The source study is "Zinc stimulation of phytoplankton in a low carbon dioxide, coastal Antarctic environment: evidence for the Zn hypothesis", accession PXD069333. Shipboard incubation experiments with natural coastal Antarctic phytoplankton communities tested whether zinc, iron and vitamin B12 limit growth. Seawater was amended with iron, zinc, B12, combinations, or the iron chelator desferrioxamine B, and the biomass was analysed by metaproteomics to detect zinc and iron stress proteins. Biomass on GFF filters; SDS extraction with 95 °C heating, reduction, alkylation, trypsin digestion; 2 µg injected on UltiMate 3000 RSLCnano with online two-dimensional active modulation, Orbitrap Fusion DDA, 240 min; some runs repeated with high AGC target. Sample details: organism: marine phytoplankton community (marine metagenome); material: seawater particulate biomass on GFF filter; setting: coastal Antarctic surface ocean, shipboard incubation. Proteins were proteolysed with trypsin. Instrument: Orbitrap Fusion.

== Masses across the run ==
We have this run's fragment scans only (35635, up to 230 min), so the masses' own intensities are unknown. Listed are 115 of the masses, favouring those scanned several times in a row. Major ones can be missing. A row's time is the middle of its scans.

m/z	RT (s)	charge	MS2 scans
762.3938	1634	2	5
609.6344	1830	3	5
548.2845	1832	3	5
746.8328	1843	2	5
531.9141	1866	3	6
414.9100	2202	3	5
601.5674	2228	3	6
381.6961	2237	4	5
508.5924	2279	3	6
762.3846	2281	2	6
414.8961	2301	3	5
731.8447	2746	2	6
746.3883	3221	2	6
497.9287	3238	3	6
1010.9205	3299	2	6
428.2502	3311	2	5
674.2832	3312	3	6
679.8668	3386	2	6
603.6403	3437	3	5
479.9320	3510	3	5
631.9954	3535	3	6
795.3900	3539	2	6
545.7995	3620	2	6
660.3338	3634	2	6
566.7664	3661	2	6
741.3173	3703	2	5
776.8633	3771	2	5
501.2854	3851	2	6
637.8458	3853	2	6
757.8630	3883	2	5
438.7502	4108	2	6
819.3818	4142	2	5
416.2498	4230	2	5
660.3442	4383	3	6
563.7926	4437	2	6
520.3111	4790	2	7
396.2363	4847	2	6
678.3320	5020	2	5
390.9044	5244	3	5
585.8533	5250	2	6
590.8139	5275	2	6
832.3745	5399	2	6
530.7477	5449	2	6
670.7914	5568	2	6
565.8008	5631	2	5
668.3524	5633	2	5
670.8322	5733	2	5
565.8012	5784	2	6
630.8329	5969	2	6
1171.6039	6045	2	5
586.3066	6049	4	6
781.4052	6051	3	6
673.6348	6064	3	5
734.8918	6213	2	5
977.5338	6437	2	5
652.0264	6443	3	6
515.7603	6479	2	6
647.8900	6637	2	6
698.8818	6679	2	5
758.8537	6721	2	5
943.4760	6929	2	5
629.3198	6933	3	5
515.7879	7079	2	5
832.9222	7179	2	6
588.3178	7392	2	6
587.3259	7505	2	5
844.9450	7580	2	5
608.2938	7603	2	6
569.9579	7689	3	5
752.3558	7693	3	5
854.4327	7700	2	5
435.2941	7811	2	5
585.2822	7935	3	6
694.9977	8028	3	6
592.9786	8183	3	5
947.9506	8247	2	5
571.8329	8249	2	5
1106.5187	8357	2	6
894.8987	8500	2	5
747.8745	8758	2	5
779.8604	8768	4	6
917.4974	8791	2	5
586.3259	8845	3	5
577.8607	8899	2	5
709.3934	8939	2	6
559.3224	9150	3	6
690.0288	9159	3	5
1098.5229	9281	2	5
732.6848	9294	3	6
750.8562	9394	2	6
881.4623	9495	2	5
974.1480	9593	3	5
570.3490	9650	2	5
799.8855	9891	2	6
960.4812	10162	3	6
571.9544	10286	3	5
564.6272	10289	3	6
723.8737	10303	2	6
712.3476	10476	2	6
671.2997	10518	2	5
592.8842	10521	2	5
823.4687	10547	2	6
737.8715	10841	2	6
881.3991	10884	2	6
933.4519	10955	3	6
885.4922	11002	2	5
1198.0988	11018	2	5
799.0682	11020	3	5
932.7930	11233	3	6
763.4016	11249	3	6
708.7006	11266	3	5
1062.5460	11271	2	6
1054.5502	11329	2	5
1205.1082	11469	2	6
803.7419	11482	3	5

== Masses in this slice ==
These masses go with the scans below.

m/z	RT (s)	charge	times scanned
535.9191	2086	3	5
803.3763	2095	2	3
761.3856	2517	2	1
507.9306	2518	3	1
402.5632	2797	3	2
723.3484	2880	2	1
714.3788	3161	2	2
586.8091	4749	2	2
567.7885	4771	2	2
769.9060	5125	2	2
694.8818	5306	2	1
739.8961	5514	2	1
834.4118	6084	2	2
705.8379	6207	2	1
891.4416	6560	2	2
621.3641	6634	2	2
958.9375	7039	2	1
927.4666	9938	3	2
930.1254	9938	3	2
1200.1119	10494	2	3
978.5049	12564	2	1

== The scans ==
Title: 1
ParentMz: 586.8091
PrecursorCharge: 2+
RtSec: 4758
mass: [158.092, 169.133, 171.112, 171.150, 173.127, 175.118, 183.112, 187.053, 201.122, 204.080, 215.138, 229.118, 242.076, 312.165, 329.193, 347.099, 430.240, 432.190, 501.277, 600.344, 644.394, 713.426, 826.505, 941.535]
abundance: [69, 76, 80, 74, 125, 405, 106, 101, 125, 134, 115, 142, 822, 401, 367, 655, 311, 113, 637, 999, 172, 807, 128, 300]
What each peak is:
175.12	y1 +R
329.19	y3 +PG
430.24	y4 +T
501.28	y5 +A
713.43	y7 +VI
826.51	y8 +I
347.10	b3 +GC[Carbamidomethyl]E
158.09	y1-NH3
312.17	y3-NH3
Assignment: GC[Carbamidomethyl]EIVIATPGR (strong, 90%); else GC[Carbamidomethyl]EIIVATPGR (very weak, 5%)

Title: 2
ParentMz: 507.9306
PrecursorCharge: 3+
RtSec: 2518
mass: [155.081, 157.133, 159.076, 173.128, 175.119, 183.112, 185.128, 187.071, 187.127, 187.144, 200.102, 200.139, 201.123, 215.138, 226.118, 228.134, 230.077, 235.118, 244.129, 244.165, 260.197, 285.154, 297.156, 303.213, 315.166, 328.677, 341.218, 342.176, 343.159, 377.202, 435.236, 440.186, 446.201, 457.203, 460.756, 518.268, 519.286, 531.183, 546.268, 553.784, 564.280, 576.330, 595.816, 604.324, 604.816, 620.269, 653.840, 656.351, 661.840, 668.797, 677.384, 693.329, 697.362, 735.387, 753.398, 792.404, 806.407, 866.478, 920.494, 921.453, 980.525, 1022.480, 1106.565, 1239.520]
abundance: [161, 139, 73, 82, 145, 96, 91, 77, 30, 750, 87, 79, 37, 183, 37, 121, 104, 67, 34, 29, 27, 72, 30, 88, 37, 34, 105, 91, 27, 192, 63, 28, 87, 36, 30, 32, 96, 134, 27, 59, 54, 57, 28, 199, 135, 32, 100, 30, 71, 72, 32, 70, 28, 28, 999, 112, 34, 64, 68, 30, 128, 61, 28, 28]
What each peak is:
175.12	y1 +R
303.21	y2 +K
519.29	y4 +SE
656.35	y5 +H
328.68	y5²⁺
753.40	y6 +P
377.20	y6²⁺
866.48	y7 +I
980.53	y8 +N
604.32	y11²⁺ +GGL
661.84	y12²⁺ +D
697.36	y13²⁺ +A
200.10	b3 +GAA
735.39	y6-H2O
595.82	y11-NH3²⁺
228.13	int. GGL
230.08	int. DGG
285.15	int. GLN
341.22	int. LNI
342.18	int. GGLN
343.16	int. DGGL
435.24	int. IPHS
Assignment: GAADGGLNIPHSEKR (very strong, 99%)

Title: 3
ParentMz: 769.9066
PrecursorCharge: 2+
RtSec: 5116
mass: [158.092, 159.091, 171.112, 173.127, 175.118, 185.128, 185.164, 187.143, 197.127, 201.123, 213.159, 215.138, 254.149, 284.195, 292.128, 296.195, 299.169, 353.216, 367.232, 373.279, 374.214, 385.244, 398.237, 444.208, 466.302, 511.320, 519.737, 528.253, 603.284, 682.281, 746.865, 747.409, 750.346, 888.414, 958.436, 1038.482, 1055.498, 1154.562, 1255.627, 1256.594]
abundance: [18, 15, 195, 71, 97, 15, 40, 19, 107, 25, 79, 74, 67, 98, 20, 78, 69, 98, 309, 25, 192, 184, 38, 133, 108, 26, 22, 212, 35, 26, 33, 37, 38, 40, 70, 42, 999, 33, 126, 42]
What each peak is:
175.12	y1 +R
374.21	y3 +AQ
603.28	y5 +ND
750.35	y6 +F
444.21	y7²⁺ +H
958.44	y8 +A
1055.50	y9 +P
528.25	y9²⁺
1154.56	y10 +V
1255.63	y11 +T
171.11	b2 +AV
284.20	b3 +I
385.24	b4 +T
158.09	y1-NH3
1038.48	y9-NH3
519.74	y9-NH3²⁺
367.23	b4-H2O
466.30	b5-H2O
173.13	int. TV-CO
185.16	int. VI-CO
187.14	int. IT-CO
197.13	int. VP
201.12	int. TV
213.16	int. VI
215.14	int. IT
Assignment: AVITVPAHFNDAQR (very strong, 99%)

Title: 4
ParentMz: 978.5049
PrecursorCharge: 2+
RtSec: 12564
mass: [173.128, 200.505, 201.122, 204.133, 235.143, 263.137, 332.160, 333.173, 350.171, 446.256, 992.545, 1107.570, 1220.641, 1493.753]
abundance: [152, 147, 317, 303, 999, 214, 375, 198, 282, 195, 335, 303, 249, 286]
What each peak is:
204.13	y2 +GK
333.17	y3 +E
446.26	y4 +L
992.55	y9
1107.57	y10 +D
1220.64	y11 +I
1493.75	y14 +ADS
263.14	b2 +YV
350.17	b3 +S
332.16	b3-H2O
235.14	a2
173.13	int. SL-CO
201.12	int. SL
Assignment: YVSLADSIDGFTQLLEGK (very strong, 99%)

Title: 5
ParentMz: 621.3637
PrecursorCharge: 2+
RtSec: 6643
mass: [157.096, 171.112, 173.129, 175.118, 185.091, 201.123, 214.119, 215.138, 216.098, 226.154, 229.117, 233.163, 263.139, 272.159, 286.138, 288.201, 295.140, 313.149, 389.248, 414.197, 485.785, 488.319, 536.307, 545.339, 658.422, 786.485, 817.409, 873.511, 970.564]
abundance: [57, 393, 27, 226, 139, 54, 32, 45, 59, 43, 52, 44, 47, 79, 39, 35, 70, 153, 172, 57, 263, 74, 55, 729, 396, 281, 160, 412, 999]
What each peak is:
175.12	y1 +R
288.20	y2 +L
389.25	y3 +T
488.32	y4 +V
545.34	y5 +G
658.42	y6 +I
786.49	y7 +Q
873.51	y8 +S
970.56	y9 +P
485.79	y9²⁺
536.31	y10²⁺ +T
171.11	b2 +GL
272.16	b3 +T
157.10	int. GV
173.13	int. VT-CO
185.09	int. PS
201.12	int. VT
215.14	int. LT
216.10	int. SQ
286.14	int. TPS
295.14	int. PSQ-H2O
313.15	int. PSQ
414.20	int. TPSQ
Assignment: GLTPSQIGVTLR (very strong, 99%)

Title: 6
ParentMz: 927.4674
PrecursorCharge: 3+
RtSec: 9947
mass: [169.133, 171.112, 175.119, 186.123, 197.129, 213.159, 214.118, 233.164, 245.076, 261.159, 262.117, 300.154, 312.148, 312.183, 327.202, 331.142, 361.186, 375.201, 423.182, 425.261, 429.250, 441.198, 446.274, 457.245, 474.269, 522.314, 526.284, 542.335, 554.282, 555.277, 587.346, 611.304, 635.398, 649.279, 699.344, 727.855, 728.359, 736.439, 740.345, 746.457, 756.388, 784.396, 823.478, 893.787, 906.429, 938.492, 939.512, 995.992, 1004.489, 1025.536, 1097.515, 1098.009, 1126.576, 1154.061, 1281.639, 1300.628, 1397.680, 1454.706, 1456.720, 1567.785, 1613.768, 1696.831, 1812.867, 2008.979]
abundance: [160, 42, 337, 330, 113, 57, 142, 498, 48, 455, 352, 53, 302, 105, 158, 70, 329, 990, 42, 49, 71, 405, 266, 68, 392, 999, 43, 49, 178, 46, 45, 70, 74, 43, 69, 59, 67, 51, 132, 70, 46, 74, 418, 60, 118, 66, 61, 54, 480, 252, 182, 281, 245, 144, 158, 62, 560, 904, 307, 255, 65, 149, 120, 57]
What each peak is:
175.12	y1 +R
425.26	y3 +IH
522.31	y4 +P
635.40	y5 +L
736.44	y6 +T
823.48	y7 +S
1025.54	y9 +SD
1126.58	y10 +T
1300.63	y11 +C[Propionamide]
1397.68	y12 +P
699.34	y12²⁺
1454.71	y13 +G
727.86	y13²⁺
1567.79	y14 +L
784.40	y14²⁺
1696.83	y15 +E
906.43	y16²⁺ +D
1004.49	y18²⁺ +PV
1097.52	y20²⁺ +GE
1154.06	y21²⁺ +L
261.16	b2 +IF
375.20	b3 +N
474.27	b4 +V
555.28	y10-NH3²⁺
457.25	b4-NH3
756.39	b7-NH3
233.16	a2
446.27	a4
169.13	int. PV-CO
171.11	int. LG
186.12	int. NV-CO
197.13	int. PV
213.16	int. VL
214.12	int. NV
245.08	int. DE
262.12	int. FN
300.15	int. LGE
327.20	int. NVL
361.19	int. FNV
441.20	int. EPVD
554.28	int. PVDEL
611.30	int. PVDELG
728.36	y13²⁺+i
1098.01	y20²⁺+i
Assignment: IFNVLGEPVDELGPC[Propionamide]TSDSTLPIHR (strong, 90%)

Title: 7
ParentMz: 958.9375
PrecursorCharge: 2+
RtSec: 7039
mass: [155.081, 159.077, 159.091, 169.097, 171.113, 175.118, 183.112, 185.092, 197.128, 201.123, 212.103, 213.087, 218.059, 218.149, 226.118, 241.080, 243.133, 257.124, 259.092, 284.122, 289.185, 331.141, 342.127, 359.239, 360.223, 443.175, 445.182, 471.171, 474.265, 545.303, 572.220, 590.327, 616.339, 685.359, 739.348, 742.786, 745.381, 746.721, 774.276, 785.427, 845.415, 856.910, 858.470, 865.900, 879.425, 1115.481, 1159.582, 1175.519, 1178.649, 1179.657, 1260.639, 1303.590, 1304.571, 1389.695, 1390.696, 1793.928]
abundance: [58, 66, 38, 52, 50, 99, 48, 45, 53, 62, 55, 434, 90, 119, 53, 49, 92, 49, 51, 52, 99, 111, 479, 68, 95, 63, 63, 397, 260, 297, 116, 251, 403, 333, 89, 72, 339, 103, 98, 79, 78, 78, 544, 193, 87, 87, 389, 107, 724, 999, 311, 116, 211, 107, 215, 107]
What each peak is:
218.15	y2 +AK
289.19	y3 +A
360.22	y4 +A
474.27	y5 +N
545.30	y6 +A
616.34	y7 +A
745.38	y8 +E
858.47	y9 +L
1159.58	y12 +SDV
1260.64	y13 +T
865.90	y17²⁺
284.12	b3 +DAP
201.12	y2-NH3
159.08	a2
257.12	int. AAN
342.13	int. PDE
471.17	int. PDEE
572.22	int. PDEET
Assignment: DAPDEETSDVLEAANAAAK (very strong, 99%)
Probably mixed in: C[Carbamidomethyl]GINYQPPTVVPGGDLAR (2+), giving y1 175.12, b2 218.06, b3 331.14, y3 359.24, b4 445.18, y7 685.36, y12 1178.65

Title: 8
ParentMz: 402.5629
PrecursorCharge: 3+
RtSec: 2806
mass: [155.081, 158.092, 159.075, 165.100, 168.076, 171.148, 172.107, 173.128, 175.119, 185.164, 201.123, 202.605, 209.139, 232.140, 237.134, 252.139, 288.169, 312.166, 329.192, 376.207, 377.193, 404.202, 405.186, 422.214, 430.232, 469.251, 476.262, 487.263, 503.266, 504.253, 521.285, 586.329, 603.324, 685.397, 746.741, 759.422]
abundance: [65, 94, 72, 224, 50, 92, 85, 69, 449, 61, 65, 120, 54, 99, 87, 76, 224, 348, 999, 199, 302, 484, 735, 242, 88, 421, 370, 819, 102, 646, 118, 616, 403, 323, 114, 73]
What each peak is:
175.12	y1 +R
232.14	y2 +G
329.19	y3 +P
165.10	y3²⁺
487.26	y5 +GT
586.33	y6 +V
685.40	y7 +V
521.29	b5
158.09	y1-NH3
312.17	y3-NH3
469.25	y5-H2O
503.27	b5-H2O
504.25	b5-NH3
252.14	b5-H2O²⁺
603.32	b6-NH3
155.08	int. PG
159.08	int. GT
209.14	int. VH-CO
237.13	int. VH
Assignment: NGVHIVVGTPGR (very strong, 99%)

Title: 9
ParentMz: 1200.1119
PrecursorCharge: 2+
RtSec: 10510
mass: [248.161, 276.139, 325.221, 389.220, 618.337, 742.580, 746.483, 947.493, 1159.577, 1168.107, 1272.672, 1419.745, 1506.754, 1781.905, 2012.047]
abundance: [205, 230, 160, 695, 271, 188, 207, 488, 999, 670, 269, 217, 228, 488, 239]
What each peak is:
248.16	y2 +TK
947.49	y8
1159.58	y10 +PD
1272.67	y11 +L
1419.75	y12 +F
1506.75	y13 +S
276.14	b2 +M[Oxidation]K
389.22	b3 +L
618.34	b5 +TQ
1781.91	b16
Assignment: M[Oxidation]KLTQGAFSFLPDLTDEQITK (very strong, 99%)

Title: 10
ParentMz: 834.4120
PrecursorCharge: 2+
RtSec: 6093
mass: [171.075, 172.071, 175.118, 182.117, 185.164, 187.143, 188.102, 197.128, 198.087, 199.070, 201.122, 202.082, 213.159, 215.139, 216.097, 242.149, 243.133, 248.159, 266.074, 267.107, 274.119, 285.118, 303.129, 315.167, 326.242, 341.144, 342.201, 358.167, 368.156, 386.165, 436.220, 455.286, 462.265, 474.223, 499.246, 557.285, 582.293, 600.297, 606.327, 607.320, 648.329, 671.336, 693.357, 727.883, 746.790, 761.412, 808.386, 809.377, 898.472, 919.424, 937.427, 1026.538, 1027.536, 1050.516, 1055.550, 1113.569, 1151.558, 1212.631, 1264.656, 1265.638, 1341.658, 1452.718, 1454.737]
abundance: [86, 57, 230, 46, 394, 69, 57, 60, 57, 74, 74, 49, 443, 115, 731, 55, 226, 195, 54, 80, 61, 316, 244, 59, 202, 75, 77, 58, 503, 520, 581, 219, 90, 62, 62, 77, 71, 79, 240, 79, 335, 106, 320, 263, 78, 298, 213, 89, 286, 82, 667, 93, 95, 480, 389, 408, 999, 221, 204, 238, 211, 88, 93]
What each peak is:
248.16	y2 +TK
436.22	y4 +GM
606.33	y6 +GI
693.36	y7 +S
808.39	y8 +D
937.43	y9 +E
1050.52	y10 +I
1151.56	y11 +T
1264.66	y12 +L
1452.72	y14 +ST
216.10	b2 +TN
303.13	b3 +S
919.42	y9-H2O
198.09	b2-H2O
199.07	b2-NH3
285.12	b3-H2O
386.17	b4-H2O
499.25	b5-H2O
600.30	b6-H2O
188.10	a2
187.14	int. TL-CO
197.13	int. TL-H2O
202.08	int. NS
215.14	int. TL
243.13	int. IE
315.17	int. SGIG
Assignment: TNSTLTIEDSGIGMTK (very strong, 99%)
Probably mixed in: LVLEVSQHLGESTVR (2+), giving y1 175.12, b2 213.16, b3 326.24, b4 455.29, y4 462.27, y6 648.33, y7 761.41, y8 898.47, y10 1113.57, y11 1212.63

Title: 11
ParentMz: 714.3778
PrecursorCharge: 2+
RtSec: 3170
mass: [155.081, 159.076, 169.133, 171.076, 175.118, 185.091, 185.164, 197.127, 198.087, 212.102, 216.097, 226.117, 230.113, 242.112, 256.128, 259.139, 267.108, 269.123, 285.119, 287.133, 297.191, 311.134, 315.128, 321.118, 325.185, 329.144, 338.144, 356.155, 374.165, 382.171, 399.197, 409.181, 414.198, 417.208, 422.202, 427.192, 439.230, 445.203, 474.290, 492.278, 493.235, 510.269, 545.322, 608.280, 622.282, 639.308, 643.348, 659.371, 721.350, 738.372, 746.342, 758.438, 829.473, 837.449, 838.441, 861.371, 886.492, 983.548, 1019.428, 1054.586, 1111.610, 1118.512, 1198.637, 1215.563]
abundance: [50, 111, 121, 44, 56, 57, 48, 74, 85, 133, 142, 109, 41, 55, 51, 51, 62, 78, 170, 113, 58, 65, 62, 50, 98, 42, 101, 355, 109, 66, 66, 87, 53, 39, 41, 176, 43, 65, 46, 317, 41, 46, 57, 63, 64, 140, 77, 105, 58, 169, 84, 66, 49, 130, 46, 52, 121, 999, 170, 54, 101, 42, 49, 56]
What each peak is:
474.29	y4
545.32	y5 +A
659.37	y6 +N
758.44	y7 +V
829.47	y8 +A
886.49	y9 +G
983.55	y10 +P
492.28	y10²⁺
1054.59	y11 +A
1111.61	y12 +G
1198.64	y13 +S
159.08	b2 +AS
230.11	b3 +A
374.17	b5 +SG
445.20	b6 +A
212.10	b3-H2O
356.16	b5-H2O
427.19	b6-H2O
417.21	a6
155.08	int. PG
198.09	int. ASG-H2O
216.10	int. ASG
226.12	int. GAP
287.13	int. ASGA
315.13	int. NAE
325.19	int. PGAV
414.20	int. VNAE
439.23	int. PGAVN
510.27	int. PGAVNA
Assignment: ASASGAPGAVNAEVVK (very strong, 99%)

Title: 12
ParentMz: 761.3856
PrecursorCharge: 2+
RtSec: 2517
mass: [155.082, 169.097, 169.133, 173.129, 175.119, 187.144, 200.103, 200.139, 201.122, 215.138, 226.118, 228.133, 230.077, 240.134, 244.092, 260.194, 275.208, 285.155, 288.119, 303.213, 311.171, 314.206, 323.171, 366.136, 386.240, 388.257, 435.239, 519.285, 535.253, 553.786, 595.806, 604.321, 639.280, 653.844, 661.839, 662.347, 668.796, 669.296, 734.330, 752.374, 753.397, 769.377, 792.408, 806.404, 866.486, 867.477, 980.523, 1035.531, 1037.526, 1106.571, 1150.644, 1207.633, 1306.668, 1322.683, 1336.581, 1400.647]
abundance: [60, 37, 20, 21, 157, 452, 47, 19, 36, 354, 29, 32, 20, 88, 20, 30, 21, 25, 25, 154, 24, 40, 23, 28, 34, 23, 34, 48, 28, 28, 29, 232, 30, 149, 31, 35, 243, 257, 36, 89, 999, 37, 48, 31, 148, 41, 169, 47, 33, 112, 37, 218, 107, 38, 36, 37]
Same neutral mass as scan 2, at another charge and at about the same time. Shared peaks include that scan's y1, y2, y4, y6, y7, y8, y11²⁺ and y12²⁺.
What each peak is:
175.12	y1 +R
303.21	y2 +K
519.29	y4 +SE
753.40	y6 +PH
866.49	y7 +I
980.52	y8 +N
1150.64	y10 +GL
1207.63	y11 +G
604.32	y11²⁺
1322.68	y12 +D
661.84	y12²⁺
200.10	b3 +GAA
769.38	b9
595.81	y11-NH3²⁺
639.28	b8-NH3
752.37	p-H2O²⁺
200.14	int. LN-CO
228.13	int. LN
230.08	int. DGG
244.09	int. ADG
285.16	int. GLN
662.35	y12²⁺+i
Assignment: GAADGGLNIPHSEKR (strong, 90%)

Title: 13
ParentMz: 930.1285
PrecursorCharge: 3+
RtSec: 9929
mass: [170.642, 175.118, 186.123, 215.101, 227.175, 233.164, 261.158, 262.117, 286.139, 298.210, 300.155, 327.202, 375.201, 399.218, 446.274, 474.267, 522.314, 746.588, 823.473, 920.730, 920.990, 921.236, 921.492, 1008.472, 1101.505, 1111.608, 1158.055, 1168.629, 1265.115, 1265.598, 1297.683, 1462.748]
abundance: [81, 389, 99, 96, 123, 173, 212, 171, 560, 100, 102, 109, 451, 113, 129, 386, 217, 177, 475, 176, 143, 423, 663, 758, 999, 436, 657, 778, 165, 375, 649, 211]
What each peak is:
175.12	y1 +R
522.31	y4 +PIH
823.47	y7 +STL
1008.47	y18²⁺
1101.51	y20²⁺ +GE
1158.06	y21²⁺ +L
261.16	b2 +IF
375.20	b3 +N
474.27	b4 +V
233.16	a2
446.27	a4
262.12	int. FN
300.16	int. LGE
327.20	int. NVL
Assignment: IFNVLGEPVDELGPC[Carbamidomethyl]TSDSTLPIHR + a sodium ion in place of a proton (+21.982 Da) (site open) (weak, 40%); else none of these (weak, 60%)

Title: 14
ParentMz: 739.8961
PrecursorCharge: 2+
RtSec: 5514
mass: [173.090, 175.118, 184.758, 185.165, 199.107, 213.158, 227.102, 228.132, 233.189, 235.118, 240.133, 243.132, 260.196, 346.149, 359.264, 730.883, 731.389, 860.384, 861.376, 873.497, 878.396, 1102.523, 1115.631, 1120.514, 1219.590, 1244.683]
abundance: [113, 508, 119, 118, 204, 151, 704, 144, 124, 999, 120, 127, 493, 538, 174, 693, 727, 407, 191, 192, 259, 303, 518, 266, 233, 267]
What each peak is:
260.20	y2 +IK
359.26	y3 +V
873.50	y8
1115.63	y10 +IE
1244.68	y11 +E
235.12	b2 +HP
878.40	b8
1120.51	b10 +LE
1219.59	b11 +V
346.15	b3-H2O
860.38	b8-H2O
861.38	b8-NH3
1102.52	b10-H2O
730.88	p-H2O²⁺
731.39	p-NH3²⁺
185.17	int. VI-CO
199.11	int. PE-CO
213.16	int. VI
227.10	int. PE
228.13	int. NL
243.13	int. EI
Assignment: HPEIEASNLEVIK (very strong, 99%)

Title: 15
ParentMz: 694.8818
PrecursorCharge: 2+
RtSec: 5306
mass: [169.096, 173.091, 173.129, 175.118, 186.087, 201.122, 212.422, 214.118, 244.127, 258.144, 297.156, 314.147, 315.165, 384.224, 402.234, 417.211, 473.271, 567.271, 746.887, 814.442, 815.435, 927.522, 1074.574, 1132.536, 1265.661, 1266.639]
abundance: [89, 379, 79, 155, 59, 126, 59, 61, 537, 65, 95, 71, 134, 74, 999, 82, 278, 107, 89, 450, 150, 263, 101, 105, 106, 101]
What each peak is:
402.23	y4
473.27	y5 +A
814.44	y9
927.52	y10 +L
1074.57	y11 +F
173.09	b2 +TA
244.13	b3 +A
315.17	b4 +A
384.22	y4-H2O
297.16	b4-H2O
169.10	int. AP
186.09	int. GQ
214.12	int. AAA
Assignment: TAAAFLGGQVAPGTK (very strong, 99%)

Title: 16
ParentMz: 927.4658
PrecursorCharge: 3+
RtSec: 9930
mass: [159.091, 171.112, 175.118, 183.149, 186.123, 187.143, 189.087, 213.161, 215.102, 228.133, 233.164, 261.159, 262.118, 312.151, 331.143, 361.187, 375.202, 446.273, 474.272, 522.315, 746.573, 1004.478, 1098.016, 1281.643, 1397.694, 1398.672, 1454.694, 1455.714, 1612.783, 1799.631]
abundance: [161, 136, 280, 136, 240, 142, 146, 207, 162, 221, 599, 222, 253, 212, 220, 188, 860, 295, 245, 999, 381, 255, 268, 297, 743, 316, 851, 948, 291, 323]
What each peak is: -
Assignment: no confident match

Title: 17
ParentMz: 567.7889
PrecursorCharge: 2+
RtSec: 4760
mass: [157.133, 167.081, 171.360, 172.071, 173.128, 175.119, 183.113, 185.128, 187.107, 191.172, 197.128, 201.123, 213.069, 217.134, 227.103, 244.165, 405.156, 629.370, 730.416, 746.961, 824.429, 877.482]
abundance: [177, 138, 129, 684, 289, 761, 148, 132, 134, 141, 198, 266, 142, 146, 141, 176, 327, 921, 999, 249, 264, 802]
What each peak is:
175.12	y1 +R
629.37	y6
730.42	y7 +T
877.48	y8 +F
405.16	b3 +C[Carbamidomethyl]PF
157.13	int. AI-CO
172.07	int. GN
185.13	int. AI
Assignment: C[Carbamidomethyl]PFTGNVAIR (strong, 90%)

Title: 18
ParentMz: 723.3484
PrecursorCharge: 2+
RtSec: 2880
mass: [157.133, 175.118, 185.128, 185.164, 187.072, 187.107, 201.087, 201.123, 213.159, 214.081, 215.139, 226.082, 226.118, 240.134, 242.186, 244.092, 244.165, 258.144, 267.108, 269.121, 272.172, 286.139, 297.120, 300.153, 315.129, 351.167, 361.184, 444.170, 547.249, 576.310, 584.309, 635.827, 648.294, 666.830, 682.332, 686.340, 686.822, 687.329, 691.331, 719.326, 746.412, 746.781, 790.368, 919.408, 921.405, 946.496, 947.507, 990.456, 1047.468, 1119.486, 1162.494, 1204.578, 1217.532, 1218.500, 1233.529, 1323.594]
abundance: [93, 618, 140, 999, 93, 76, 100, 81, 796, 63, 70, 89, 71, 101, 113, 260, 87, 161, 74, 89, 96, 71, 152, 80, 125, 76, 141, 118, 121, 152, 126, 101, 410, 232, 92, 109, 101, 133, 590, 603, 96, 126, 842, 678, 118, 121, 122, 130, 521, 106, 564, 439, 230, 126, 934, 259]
What each peak is:
175.12	y1 +R
361.18	y3 +AD
547.25	y5 +GE
648.29	y6 +T
719.33	y7 +A
790.37	y8 +A
919.41	y9 +E
990.46	y10 +A
1047.47	y11 +G
1162.49	y12 +D
1233.53	y13 +A
213.16	b2 +VL
351.17	y7-H2O²⁺
185.16	a2
157.13	int. LA-CO
185.13	int. LA
187.07	int. AD
201.09	int. AE
244.09	int. ADG
300.15	int. LAD
315.13	int. ADGA
Assignment: VLADGAEAATGEADR (very strong, 99%)

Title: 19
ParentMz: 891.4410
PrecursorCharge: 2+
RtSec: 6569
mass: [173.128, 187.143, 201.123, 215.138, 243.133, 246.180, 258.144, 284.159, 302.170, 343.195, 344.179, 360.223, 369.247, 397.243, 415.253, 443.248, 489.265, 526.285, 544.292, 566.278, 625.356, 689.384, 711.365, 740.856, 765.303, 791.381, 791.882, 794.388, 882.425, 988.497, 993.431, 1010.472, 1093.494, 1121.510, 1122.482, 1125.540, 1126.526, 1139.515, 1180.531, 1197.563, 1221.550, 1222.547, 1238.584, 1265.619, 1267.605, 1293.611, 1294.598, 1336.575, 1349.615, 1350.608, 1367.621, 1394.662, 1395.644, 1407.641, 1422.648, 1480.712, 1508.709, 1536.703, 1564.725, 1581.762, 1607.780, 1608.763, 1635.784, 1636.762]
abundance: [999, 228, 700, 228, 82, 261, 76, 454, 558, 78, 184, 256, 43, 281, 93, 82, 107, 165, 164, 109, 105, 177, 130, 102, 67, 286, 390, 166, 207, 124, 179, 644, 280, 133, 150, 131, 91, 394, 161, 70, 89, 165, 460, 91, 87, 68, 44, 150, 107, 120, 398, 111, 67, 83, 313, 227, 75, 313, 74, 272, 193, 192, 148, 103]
What each peak is:
246.18	y2 +VK
360.22	y3 +N
489.27	y4 +E
689.38	y6 +SI
988.50	y9 +PSD
1139.52	y10 +E[Cation:Na]
1238.58	y11 +V
1367.62	y12 +E
1480.71	y13 +L
740.86	y13²⁺
1581.76	y14 +T
791.38	y14²⁺
201.12	b2 +TV
302.17	b3 +T
415.25	b4 +L
544.29	b5 +E
794.39	b7 +VE[Cation:Na]
1093.49	b10 +PSD
1180.53	b11 +S
1293.61	b12 +I
1422.65	b13 +E
1536.70	b14 +N
343.20	y3-NH3
1121.51	y10-H2O
1122.48	y10-NH3
1221.55	y11-NH3
1349.62	y12-H2O
1350.61	y12-NH3
1564.73	y14-NH3
284.16	b3-H2O
397.24	b4-H2O
526.29	b5-H2O
625.36	b6-H2O
173.13	a2
1265.62	a12
1394.66	a13
1508.71	a14
187.14	int. TL-CO
215.14	int. TL
243.13	int. LE
344.18	int. TLE
443.25	int. VTLE
791.88	y14²⁺+i
Assignment: TVTLEVEPSDSIENVK with a sodium ion in place of a proton (+21.982 Da); the site is not settled (strong, 90%)

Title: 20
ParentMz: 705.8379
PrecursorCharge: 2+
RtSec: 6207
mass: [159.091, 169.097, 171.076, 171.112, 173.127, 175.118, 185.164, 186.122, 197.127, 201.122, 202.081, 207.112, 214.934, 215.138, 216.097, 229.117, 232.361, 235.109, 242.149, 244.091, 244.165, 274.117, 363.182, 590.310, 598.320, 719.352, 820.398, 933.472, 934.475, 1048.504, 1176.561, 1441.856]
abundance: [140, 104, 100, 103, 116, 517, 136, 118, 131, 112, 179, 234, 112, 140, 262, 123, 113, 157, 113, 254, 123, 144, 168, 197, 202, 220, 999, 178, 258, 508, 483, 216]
What each peak is:
175.12	y1 +R
590.31	y4 +IC[Propionamide]Q
719.35	y5 +E
820.40	y6 +T
933.47	y7 +L
1048.50	y8 +D
1176.56	y10 +GA
235.11	b2 +FS
274.12	b3-H2O
207.11	a2
197.13	int. LT-H2O
201.12	int. DL-CO
215.14	int. LT
216.10	int. SGA
229.12	int. DL
244.09	int. GAD
Assignment: FSGADLTEIC[Propionamide]QR (weak, 45%); else FSGADITEIC[Propionamide]QR (very weak, 25%); else none of these (very weak, 30%)

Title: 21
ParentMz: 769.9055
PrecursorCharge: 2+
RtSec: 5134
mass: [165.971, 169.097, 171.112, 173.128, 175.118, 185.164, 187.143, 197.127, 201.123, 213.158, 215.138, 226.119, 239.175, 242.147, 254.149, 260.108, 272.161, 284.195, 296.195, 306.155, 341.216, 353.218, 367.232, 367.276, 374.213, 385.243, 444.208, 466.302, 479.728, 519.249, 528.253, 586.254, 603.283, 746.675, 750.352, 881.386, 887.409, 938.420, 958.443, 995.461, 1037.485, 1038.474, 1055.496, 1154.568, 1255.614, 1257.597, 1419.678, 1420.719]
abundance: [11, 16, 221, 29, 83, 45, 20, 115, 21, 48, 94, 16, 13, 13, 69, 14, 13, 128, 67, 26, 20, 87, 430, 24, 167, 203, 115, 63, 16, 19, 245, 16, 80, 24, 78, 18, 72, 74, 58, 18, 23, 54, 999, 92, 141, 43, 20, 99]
The same precursor as scan 3 and at about the same time. The peaks in common include that scan's y5, y6, y7²⁺, y8, y9, y9²⁺, y10 and y11.
What each peak is:
175.12	y1 +R
374.21	y3 +AQ
603.28	y5 +ND
750.35	y6 +F
887.41	y7 +H
444.21	y7²⁺
958.44	y8 +A
479.73	y8²⁺
1055.50	y9 +P
528.25	y9²⁺
1154.57	y10 +V
1255.61	y11 +T
171.11	b2 +AV
284.20	b3 +I
385.24	b4 +T
586.25	y5-NH3
1037.49	y9-H2O
1038.47	y9-NH3
519.25	y9-H2O²⁺
367.23	b4-H2O
466.30	b5-H2O
169.10	int. PA
173.13	int. TV-CO
185.16	int. VI-CO
187.14	int. IT-CO
197.13	int. VP
201.12	int. TV
213.16	int. VI
215.14	int. IT
306.16	int. PAH
Assignment: AVITVPAHFNDAQR (very strong, 99%)

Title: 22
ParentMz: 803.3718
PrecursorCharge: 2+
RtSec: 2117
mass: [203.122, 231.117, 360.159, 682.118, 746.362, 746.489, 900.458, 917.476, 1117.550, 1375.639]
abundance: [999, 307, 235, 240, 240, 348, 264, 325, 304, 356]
What each peak is:
917.48	y9
1117.55	y11 +AE
1375.64	y13 +EE
231.12	b2 +MV
360.16	b3 +E
203.12	a2
Assignment: MVEEAEANAAADKEK (strong, 90%)

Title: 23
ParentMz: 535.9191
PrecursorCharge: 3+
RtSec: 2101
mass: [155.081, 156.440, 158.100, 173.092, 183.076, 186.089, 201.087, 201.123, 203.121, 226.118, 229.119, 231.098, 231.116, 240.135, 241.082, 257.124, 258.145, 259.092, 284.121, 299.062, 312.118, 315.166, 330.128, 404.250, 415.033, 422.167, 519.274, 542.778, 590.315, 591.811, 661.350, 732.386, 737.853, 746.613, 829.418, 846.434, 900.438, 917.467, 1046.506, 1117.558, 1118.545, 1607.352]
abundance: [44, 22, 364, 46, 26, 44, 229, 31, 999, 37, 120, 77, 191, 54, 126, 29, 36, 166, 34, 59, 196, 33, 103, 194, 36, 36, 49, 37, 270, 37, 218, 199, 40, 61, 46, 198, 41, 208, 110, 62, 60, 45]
Same neutral mass as scan 22, in a different charge state and at about the same time. Shared peaks include scan 22's b2, y9 and y11.
What each peak is:
404.25	y3 +KEK
519.27	y4 +D
590.32	y5 +A
661.35	y6 +A
732.39	y7 +A
846.43	y8 +N
917.47	y9 +A
1046.51	y10 +E
1117.56	y11 +A
737.85	y14²⁺ +VEE
231.12	b2 +MV
258.15	y2-H2O
900.44	y9-NH3
203.12	a2
173.09	int. EA-CO
183.08	int. EA-H2O
186.09	int. AN
201.09	int. EA
201.12	int. VE-CO
229.12	int. VE
231.10	int. EE-CO
241.08	int. EE-H2O
257.12	int. ANA
259.09	int. EE
312.12	int. EEA-H2O
315.17	int. ADK
330.13	int. EEA
Assignment: MVEEAEANAAADKEK (very strong, 99%)

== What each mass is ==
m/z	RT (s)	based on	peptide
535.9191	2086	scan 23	MVEEAEANAAADKEK
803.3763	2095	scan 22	MVEEAEANAAADKEK
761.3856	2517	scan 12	GAADGGLNIPHSEKR
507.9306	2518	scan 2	GAADGGLNIPHSEKR
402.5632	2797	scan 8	NGVHIVVGTPGR
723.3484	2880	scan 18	VLADGAEAATGEADR
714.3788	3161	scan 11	ASASGAPGAVNAEVVK
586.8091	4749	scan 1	GC[Carbamidomethyl]EIVIATPGR
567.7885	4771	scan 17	C[Carbamidomethyl]PFTGNVAIR
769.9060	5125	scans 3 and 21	AVITVPAHFNDAQR
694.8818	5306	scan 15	TAAAFLGGQVAPGTK
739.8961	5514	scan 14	HPEIEASNLEVIK
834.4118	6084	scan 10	TNSTLTIEDSGIGMTK
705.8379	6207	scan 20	FSGADLTEIC[Propionamide]QR (only a guess)
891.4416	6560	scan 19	TVTLEVEPSDSIENVK with a sodium ion in place of a proton (+21.982 Da); the site is not settled
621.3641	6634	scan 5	GLTPSQIGVTLR
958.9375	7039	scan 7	DAPDEETSDVLEAANAAAK
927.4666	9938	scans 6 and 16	IFNVLGEPVDELGPC[Propionamide]TSDSTLPIHR
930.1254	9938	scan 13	IFNVLGEPVDELGPC[Carbamidomethyl]TSDSTLPIHR plus a sodium ion in place of a proton (+21.982 Da), site not determined (only a guess)
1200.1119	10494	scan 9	M[Oxidation]KLTQGAFSFLPDLTDEQITK
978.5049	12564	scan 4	YVSLADSIDGFTQLLEGK